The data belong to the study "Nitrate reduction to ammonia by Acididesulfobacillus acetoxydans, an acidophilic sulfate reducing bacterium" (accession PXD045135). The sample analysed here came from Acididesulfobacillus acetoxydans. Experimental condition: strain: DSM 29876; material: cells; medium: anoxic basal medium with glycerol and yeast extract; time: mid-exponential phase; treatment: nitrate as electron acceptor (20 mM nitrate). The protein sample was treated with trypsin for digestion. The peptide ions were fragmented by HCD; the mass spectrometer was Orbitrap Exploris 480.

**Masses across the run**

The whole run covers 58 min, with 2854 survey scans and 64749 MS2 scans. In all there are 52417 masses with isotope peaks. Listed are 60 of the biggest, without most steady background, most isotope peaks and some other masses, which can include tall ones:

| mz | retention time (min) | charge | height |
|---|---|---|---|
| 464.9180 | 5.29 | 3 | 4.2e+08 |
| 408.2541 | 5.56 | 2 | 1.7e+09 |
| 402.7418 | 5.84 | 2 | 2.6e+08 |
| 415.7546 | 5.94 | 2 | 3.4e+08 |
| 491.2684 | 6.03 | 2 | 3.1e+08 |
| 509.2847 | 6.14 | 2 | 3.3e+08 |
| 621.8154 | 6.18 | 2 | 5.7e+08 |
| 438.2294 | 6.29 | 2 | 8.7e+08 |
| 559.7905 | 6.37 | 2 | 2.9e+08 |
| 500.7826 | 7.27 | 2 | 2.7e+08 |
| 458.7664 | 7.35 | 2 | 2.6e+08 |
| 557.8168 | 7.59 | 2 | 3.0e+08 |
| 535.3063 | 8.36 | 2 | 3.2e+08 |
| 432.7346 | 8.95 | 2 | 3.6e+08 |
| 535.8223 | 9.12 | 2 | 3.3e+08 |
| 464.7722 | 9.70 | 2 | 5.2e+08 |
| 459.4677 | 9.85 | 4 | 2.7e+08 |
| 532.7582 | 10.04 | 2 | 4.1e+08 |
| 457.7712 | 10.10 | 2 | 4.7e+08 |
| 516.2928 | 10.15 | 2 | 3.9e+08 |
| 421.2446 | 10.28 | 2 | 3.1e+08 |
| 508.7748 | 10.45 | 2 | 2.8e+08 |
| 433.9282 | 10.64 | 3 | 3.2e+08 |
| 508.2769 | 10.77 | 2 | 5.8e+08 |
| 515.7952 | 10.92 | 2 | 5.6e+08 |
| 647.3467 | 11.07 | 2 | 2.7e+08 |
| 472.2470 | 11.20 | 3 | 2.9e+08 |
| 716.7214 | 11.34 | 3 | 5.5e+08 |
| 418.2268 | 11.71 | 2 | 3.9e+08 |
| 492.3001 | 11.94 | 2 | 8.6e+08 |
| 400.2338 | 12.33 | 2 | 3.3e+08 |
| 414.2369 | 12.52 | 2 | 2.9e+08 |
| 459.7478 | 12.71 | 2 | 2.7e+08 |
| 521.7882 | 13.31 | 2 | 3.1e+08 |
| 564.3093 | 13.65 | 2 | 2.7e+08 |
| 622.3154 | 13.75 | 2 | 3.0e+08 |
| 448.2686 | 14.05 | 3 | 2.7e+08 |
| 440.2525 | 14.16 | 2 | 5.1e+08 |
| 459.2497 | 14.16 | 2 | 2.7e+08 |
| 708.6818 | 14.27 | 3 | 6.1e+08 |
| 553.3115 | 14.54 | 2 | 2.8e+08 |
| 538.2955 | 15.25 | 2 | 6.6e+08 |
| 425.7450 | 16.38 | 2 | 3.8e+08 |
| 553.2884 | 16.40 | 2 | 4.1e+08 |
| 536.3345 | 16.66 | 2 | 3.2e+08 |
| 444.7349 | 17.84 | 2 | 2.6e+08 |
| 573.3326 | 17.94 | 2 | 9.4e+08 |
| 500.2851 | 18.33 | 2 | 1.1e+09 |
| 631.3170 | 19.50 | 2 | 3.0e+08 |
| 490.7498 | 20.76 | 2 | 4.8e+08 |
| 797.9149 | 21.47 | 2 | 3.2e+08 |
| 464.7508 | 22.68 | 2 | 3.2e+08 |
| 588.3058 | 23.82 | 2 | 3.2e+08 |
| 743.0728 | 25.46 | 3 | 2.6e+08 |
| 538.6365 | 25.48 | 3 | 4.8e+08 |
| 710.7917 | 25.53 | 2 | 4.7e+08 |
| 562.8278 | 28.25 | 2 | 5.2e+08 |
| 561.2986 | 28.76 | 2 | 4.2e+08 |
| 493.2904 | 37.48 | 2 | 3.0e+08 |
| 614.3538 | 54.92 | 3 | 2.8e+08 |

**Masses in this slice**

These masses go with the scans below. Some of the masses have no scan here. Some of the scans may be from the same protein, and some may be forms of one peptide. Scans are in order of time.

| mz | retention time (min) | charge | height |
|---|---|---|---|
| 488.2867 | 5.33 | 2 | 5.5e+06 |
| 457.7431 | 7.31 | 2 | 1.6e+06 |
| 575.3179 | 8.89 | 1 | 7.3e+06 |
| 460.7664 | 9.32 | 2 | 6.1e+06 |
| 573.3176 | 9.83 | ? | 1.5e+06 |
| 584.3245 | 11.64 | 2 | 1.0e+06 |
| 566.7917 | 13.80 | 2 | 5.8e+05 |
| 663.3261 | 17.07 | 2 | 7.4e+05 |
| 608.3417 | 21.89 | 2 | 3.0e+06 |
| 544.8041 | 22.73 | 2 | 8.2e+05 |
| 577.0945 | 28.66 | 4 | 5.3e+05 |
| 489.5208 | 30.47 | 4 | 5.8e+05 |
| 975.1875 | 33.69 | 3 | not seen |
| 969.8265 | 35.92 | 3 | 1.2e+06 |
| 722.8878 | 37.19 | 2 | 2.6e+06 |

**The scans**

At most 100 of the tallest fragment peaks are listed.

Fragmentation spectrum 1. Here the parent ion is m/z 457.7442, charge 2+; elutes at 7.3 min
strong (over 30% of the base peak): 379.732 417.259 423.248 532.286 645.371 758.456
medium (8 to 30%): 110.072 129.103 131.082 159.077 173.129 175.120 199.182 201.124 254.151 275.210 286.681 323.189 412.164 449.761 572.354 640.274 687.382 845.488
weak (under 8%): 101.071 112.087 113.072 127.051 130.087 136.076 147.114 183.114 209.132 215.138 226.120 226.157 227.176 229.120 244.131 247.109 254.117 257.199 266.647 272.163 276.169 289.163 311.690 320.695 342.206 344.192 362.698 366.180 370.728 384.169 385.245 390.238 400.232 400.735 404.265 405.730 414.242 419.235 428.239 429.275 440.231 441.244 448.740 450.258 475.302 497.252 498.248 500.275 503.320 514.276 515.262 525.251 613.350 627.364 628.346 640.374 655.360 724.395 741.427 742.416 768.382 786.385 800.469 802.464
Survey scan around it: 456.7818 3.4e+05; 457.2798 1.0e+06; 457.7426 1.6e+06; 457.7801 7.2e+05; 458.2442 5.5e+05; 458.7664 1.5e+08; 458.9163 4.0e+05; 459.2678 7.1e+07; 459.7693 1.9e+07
Shortlist:
1) [Gln->pyro-Glu]-QYHLDKK: 0.90
Protein: D-ribose-binding protein (DEACI_0955, A0A8S0W7J6)
Matched peaks: {"y1": 147.114, "y2": 275.210, "y3": 390.238, "y4": 503.320, "y5": 640.374, "y5 2+": 320.695, "b3": 412.164, "b4": 525.251, "b5": 640.274, "b6": 768.382, "y1-H2O": 129.103, "y1-NH3": 130.087, "y2-H2O": 257.199, "y5-H2O 2+": 311.690, "b4-H2O 2+": 254.117, "a2": 247.109, "a3": 384.169, "a4": 497.252, "precursor-H2O 2+": 448.740, "immonium Q": 101.071, "immonium H": 110.072, "immonium Y": 136.076}

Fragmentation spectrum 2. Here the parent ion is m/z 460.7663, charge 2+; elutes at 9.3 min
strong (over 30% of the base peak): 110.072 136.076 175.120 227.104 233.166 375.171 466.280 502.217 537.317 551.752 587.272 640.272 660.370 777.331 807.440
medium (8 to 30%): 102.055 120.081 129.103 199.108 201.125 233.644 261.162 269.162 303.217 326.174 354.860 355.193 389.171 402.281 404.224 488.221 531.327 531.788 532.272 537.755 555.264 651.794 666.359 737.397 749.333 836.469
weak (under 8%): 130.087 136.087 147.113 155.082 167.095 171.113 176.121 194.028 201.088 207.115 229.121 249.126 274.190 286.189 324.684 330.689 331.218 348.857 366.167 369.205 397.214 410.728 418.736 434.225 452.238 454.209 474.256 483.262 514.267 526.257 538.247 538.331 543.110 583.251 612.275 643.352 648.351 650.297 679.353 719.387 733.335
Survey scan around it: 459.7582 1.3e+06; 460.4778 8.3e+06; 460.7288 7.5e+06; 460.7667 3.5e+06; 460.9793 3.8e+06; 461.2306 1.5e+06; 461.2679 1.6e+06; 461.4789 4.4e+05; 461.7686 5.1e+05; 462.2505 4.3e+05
Shortlist:
1) IFEEVRK: 0.99
Protein: UvrABC system protein A (uvrA, A0A8S0Y1N1)
Matched peaks: {"y1": 147.113, "y2": 303.217, "y3": 402.281, "y4": 531.327, "y5": 660.370, "y5 2+": 330.689, "y6": 807.440, "y6 2+": 404.224, "b2": 261.162, "y1-H2O": 129.103, "y1-NH3": 130.087, "y2-NH3": 286.189, "a2": 233.166, "internal-EEVR": 514.267, "immonium E": 102.055, "immonium F": 120.081}

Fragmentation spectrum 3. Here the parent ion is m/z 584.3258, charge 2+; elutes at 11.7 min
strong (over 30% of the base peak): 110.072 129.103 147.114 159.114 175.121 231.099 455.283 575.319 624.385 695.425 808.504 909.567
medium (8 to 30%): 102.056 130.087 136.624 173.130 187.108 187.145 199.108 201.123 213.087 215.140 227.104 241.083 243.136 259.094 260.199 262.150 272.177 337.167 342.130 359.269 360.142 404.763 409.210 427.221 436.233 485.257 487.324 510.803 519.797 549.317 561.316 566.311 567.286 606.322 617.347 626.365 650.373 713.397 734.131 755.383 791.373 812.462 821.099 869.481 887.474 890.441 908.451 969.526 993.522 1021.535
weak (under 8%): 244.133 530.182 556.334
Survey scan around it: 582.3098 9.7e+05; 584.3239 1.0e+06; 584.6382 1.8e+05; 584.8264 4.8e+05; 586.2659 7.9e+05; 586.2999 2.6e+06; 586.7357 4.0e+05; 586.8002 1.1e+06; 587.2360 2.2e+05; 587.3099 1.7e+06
Shortlist:
1) EETIAHQVLK: 0.99
Protein: UvrABC system protein A (uvrA, A0A8S0Y1N1)
Matched peaks: {"y1": 147.114, "y2": 260.199, "y3": 359.269, "y4": 487.324, "y5": 624.385, "y6": 695.425, "y7": 808.504, "y7 2+": 404.763, "y8": 909.567, "y8 2+": 455.283, "y9 2+": 519.797, "b2": 259.094, "b3": 360.142, "b8": 908.451, "b9": 1021.535, "y1-H2O": 129.103, "y1-NH3": 130.087, "y9-H2O 2+": 510.803, "b2-H2O": 241.083, "b3-H2O": 342.130, "b7-H2O": 791.373, "b8-H2O": 890.441, "a1": 102.056, "a2": 231.099, "precursor-H2O 2+": 575.319, "internal-TI-CO": 187.145, "internal-TI": 215.140, "internal-AHQV": 436.233, "immonium H": 110.072}

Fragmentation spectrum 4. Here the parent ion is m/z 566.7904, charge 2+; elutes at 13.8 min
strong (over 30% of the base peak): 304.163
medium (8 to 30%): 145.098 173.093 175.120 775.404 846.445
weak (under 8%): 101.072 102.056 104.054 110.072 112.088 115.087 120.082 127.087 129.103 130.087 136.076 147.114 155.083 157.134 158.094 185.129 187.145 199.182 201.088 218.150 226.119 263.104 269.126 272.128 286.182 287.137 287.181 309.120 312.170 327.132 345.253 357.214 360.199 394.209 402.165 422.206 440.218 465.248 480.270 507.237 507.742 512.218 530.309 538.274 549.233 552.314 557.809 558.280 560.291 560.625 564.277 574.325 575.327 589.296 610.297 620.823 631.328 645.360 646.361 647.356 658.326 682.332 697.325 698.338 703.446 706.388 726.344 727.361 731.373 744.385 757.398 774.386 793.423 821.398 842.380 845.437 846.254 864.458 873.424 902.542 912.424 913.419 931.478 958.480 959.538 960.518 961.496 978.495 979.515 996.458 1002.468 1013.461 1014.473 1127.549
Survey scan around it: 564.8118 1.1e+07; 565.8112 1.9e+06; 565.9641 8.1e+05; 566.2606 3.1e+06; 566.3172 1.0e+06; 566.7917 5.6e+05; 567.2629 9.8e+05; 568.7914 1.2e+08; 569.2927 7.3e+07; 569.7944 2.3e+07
Shortlist:
1) GPNASLQNGFK: 0.90
Protein: Uncharacterized protein (DEACI_0091, A0A8S0W642)
Matched peaks: {"y1": 147.114, "y4": 465.248, "y6": 706.388, "y7": 793.423, "y8": 864.458, "y9": 978.495, "y10 2+": 538.274, "b2": 155.083, "b3": 269.126, "y1-H2O": 129.103, "y1-NH3": 130.087, "y7-H2O": 775.404, "y8-H2O": 846.445, "b9-H2O": 821.398, "a2": 127.087, "precursor-NH3 2+": 558.280, "immonium Q": 101.072, "immonium F": 120.082}
Likely interfering peptide: TALAEAGGDVVK (2+, m/z 565.81): b2 173.093, y3 345.253, b4 357.214, y6 574.325, y7 645.360, y9 845.437

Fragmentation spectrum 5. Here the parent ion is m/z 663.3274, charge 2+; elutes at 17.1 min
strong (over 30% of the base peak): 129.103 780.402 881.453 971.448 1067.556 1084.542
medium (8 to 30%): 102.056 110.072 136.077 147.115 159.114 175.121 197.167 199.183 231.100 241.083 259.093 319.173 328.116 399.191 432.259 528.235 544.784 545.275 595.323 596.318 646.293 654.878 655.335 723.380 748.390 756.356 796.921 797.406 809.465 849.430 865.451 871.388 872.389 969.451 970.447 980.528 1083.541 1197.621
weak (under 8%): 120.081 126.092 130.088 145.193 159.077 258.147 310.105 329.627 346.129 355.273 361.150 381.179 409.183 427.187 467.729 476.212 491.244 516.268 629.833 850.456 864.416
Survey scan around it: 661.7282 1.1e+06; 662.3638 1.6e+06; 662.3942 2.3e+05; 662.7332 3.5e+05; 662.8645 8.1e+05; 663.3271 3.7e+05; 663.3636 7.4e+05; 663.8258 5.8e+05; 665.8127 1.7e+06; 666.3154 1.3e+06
Shortlist:
1) EESVTGQYLSGR: 0.99
Protein: UvrABC system protein A (uvrA, A0A8S0Y1N1)
Matched peaks: {"y1": 175.121, "y3": 319.173, "y4": 432.259, "y5": 595.323, "y6": 723.380, "y7": 780.402, "y8": 881.453, "y9": 980.528, "y10": 1067.556, "b2": 259.093, "b3": 346.129, "y8-NH3": 864.416, "b2-H2O": 241.083, "b3-H2O": 328.116, "b4-H2O": 427.187, "b5-H2O": 528.235, "a1": 102.056, "a2": 231.100, "internal-VTG": 258.147, "immonium Y": 136.077}

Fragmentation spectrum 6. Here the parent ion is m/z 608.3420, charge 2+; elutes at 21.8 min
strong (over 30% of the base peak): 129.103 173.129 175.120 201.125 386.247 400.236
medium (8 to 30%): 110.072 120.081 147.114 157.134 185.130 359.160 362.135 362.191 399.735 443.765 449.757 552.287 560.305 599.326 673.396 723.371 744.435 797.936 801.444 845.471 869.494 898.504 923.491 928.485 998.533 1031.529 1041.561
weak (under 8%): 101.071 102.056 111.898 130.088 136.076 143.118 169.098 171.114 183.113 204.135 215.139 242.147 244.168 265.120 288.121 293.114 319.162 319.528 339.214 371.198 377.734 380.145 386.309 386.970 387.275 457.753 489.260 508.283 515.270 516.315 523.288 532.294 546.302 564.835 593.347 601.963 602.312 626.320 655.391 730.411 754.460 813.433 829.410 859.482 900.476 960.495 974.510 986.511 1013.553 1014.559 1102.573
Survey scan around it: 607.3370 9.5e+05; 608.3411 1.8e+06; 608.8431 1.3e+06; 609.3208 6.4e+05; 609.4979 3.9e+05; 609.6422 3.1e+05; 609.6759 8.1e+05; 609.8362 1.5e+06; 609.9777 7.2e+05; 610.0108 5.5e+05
Shortlist:
1) LAADTAIGAIN[Deamidated]GK: 0.90
Protein: D-ribose-binding protein (DEACI_0955, A0A8S0W7J6)
Matched peaks: {"y1": 147.114, "y2": 204.135, "y3": 319.162, "y6": 560.305, "y7": 673.396, "y8": 744.435, "y9": 845.471, "y10": 960.495, "y11": 1031.529, "y12": 1102.573, "b2": 185.130, "b4": 371.198, "y1-H2O": 129.103, "y1-NH3": 130.088, "a2": 157.134, "precursor-H2O 2+": 599.326}

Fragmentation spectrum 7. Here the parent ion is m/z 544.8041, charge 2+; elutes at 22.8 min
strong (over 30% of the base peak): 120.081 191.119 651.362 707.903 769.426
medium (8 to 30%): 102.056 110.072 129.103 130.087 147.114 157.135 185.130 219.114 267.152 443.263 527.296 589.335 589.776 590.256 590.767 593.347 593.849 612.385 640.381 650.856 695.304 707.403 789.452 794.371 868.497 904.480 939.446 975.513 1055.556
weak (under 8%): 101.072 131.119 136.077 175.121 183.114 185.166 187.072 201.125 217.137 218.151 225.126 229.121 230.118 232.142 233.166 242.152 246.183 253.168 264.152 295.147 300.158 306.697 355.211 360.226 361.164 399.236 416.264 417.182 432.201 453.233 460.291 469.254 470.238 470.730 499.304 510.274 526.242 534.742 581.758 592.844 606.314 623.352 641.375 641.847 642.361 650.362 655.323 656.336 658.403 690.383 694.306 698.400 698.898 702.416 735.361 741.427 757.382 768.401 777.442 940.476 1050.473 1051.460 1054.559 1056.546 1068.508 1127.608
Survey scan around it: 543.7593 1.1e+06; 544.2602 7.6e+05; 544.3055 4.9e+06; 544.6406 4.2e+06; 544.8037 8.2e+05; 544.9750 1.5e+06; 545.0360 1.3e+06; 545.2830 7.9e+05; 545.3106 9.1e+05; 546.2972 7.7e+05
Shortlist:
1) LADSLETALR: 0.90
Protein: UvrABC system protein A (uvrA, A0A8S0Y1N1)
Matched peaks: {"y1": 175.121, "y4": 460.291, "y5": 589.335, "y6": 702.416, "y7": 789.452, "y8": 904.480, "y9": 975.513, "b2": 185.130, "b3": 300.158, "y4-NH3": 443.263, "a2": 157.135, "immonium E": 102.056}
Likely interfering peptide: LREQLEVLQEGFEHNHAK (4+, m/z 545.04): y1 147.114, y2 218.151, y3 355.211, b3 399.236, y4 469.254, b4 527.296, y5 606.314, b5 640.381, y6 735.361, b6 769.426, b7 868.497, y8 939.446

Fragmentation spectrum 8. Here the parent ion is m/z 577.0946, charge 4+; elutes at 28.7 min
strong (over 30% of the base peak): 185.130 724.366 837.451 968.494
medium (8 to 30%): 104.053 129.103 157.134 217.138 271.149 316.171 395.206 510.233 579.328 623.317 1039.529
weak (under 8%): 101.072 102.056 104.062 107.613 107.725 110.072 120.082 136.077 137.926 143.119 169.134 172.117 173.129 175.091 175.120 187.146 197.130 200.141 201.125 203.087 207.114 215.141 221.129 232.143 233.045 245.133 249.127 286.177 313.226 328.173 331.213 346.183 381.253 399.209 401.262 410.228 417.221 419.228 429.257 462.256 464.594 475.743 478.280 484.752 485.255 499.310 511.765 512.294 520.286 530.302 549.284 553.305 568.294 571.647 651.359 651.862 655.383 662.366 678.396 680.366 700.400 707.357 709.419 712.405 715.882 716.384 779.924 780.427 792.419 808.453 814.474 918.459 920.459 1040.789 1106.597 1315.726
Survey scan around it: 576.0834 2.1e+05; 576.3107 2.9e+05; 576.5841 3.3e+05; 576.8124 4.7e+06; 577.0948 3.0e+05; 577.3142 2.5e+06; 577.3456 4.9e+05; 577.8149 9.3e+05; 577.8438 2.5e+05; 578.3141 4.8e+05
Shortlist:
1) AKIPVIAVDRPAEGPIVTFVGR: 0.90
Protein: D-ribose-binding protein (DEACI_0955, A0A8S0W7J6)
Matched peaks: {"y1": 175.120, "y2": 232.143, "y3": 331.213, "y4": 478.280, "y5": 579.328, "y6": 678.396, "b2": 200.141, "b3": 313.226, "b14 2+": 709.419, "b16 2+": 814.474, "b4-NH3 2+": 197.130, "b14-H2O 2+": 700.400, "immonium E": 102.056, "immonium F": 120.082}
Likely interfering peptide: IAMITLDYGR (2+, m/z 576.81): b2 185.130, b3 316.171, y3 395.206, b4 429.257, y4 510.233, b5 530.302, y5 623.317, y6 724.366, y7 837.451, y8 968.494, y9 1039.529

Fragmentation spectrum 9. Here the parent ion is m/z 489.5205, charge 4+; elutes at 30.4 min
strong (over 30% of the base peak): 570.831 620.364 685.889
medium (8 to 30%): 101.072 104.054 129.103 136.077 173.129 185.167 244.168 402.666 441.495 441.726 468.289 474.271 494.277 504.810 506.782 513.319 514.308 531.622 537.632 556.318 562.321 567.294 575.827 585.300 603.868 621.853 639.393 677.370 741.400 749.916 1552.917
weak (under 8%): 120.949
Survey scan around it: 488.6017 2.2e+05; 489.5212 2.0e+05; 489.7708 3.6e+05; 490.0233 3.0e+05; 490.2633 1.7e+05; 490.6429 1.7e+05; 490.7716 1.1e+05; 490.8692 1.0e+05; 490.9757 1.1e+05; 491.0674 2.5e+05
Shortlist:
1) QTVQQMVDQVLRRPEK: 0.90
Protein: UvrABC system protein A (uvrA, A0A8S0Y1N1)
Matched peaks: {"y8 2+": 513.319, "y9 2+": 570.831, "y10 2+": 620.364, "y11 2+": 685.889, "y12 2+": 749.916, "b5": 585.300, "y1-H2O": 129.103, "y8-NH3 2+": 504.810, "y9-NH3 2+": 562.321, "y11-NH3 2+": 677.370, "y12-NH3 2+": 741.400, "b5-H2O": 567.294, "a1": 101.072, "immonium M": 104.054}

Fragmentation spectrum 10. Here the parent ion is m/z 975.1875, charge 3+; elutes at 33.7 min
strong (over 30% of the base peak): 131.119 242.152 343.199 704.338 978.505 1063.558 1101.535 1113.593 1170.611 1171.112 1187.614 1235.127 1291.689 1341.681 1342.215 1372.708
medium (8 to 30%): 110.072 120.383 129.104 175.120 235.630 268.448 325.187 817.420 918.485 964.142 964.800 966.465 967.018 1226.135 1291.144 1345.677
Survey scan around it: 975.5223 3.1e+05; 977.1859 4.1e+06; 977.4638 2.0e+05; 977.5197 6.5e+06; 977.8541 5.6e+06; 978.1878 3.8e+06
Shortlist:
1) LQTLQDVGLGYIHLGQPATTLSGGEAQR: 0.90
Protein: UvrABC system protein A (uvrA, A0A8S0Y1N1)
Matched peaks: {"y1": 175.120, "y7": 704.338, "y8": 817.420, "y9": 918.485, "y12": 1187.614, "y14": 1372.708, "y19 2+": 978.505, "y21 2+": 1063.558, "y23 2+": 1170.611, "y26 2+": 1341.681, "b2": 242.152, "b3": 343.199, "y24-NH3 2+": 1226.135, "b3-H2O": 325.187, "immonium H": 110.072, "y23 2+ isotope": 1171.112}

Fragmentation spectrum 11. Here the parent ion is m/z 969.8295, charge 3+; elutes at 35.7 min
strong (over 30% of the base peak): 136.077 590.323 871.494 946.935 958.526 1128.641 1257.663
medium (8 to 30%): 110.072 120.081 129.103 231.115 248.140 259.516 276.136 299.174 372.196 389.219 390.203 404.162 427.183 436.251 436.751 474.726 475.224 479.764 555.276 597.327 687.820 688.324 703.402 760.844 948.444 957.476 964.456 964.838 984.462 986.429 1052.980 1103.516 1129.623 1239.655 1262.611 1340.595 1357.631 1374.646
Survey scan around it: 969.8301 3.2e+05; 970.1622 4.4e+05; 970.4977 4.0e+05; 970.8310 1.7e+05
Shortlist:
1) QFLGQMDKPDVDYIEGLSPAISIDQK: 0.90
Protein: UvrABC system protein A (uvrA, A0A8S0Y1N1)
Matched peaks: {"y3": 390.203, "y5": 590.323, "y6": 703.402, "y8": 871.494, "y8 2+": 436.251, "y9": 958.526, "y9 2+": 479.764, "y11": 1128.641, "y12": 1257.663, "b2": 276.136, "b3": 389.219, "b8": 948.444, "b8 2+": 474.726, "b12": 1374.646, "b12 2+": 687.820, "y1-H2O": 129.103, "y12-H2O": 1239.655, "b3-NH3": 372.196, "b6-NH3": 688.324, "b12-NH3": 1357.631, "b13-NH3 2+": 760.844, "a2": 248.140, "internal-LGQ": 299.174, "internal-PDVD": 427.183, "internal-PAISID": 597.327, "immonium F": 120.081, "immonium Y": 136.077, "y8 2+ isotope": 436.751, "b8 2+ isotope": 475.224}

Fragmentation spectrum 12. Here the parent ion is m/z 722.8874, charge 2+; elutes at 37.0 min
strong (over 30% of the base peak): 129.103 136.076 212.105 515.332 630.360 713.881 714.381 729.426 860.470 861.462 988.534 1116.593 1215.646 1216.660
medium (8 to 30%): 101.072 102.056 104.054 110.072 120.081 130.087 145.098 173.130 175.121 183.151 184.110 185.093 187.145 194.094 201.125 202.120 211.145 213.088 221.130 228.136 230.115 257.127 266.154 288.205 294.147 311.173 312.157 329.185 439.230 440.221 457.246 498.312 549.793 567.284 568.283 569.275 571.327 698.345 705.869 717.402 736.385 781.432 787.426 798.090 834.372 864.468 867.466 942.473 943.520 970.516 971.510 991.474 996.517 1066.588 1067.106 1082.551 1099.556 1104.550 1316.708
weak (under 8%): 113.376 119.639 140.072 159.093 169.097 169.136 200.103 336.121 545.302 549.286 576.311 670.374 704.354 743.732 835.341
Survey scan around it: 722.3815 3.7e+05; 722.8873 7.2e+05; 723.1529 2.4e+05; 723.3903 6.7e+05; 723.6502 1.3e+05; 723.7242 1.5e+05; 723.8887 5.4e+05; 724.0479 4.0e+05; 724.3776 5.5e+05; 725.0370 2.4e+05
Shortlist:
1) QTVQQMVDQVLR: 0.99
Protein: UvrABC system protein A (uvrA, A0A8S0Y1N1)
Matched peaks: {"y1": 175.121, "y2": 288.205, "y4": 515.332, "y5": 630.360, "y6": 729.426, "y7": 860.470, "y8": 988.534, "y9": 1116.593, "y10": 1215.646, "y11": 1316.708, "b2": 230.115, "b3": 329.185, "b4": 457.246, "y4-NH3": 498.312, "y8-H2O": 970.516, "y8-NH3": 971.510, "y9-NH3": 1099.556, "y9-H2O 2+": 549.793, "b2-H2O": 212.105, "b2-NH3": 213.088, "b3-H2O": 311.173, "b3-NH3": 312.157, "b4-H2O": 439.230, "b4-NH3": 440.221, "b5-H2O": 567.284, "b5-NH3": 568.283, "b6-H2O": 698.345, "a1": 101.072, "a2": 202.120, "precursor-H2O 2+": 713.881, "precursor-NH3 2+": 714.381, "internal-TV-CO": 173.130, "internal-TV": 201.125, "internal-VQ": 228.136, "internal-QQ": 257.127, "immonium M": 104.054, "y10 isotope": 1216.660}

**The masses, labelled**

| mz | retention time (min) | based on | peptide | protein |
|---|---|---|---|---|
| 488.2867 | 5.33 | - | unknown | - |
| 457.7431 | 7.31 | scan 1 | [Gln->pyro-Glu]-QYHLDKK | D-ribose-binding protein (A0A8S0W7J6) |
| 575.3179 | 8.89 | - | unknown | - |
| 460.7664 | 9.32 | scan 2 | IFEEVRK | uvrA |
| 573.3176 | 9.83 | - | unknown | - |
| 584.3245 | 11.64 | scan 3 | EETIAHQVLK | uvrA |
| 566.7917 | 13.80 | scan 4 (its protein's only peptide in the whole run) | GPNASLQNGFK | Uncharacterized protein (A0A8S0W642) (rests on one peptide) |
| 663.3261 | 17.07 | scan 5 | EESVTGQYLSGR | uvrA |
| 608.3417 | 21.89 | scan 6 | LAADTAIGAIN[Deamidated]GK | D-ribose-binding protein (A0A8S0W7J6) |
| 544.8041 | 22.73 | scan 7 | LADSLETALR | uvrA |
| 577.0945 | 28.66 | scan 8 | AKIPVIAVDRPAEGPIVTFVGR | D-ribose-binding protein (A0A8S0W7J6) |
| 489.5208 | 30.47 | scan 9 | QTVQQMVDQVLRRPEK | uvrA |
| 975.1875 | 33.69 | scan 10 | LQTLQDVGLGYIHLGQPATTLSGGEAQR | uvrA |
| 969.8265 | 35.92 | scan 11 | QFLGQMDKPDVDYIEGLSPAISIDQK | uvrA |
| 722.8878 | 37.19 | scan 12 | QTVQQMVDQVLR | uvrA |

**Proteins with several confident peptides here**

- Scans 1, 6 and 8: 3 peptides of D-ribose-binding protein (DEACI_0955, A0A8S0W7J6). These scans cover residues 127-148, 253-259 and 294-306 of its 342 residues.
- Scans 2, 3, 5, 7, 9, 10, 11 and 12: 8 peptides of UvrABC system protein A (uvrA, A0A8S0Y1N1). These scans cover residues 65-90, 132-147, 167-173, 219-228, 451-460, 583-594 and 807-834 of its 941 residues.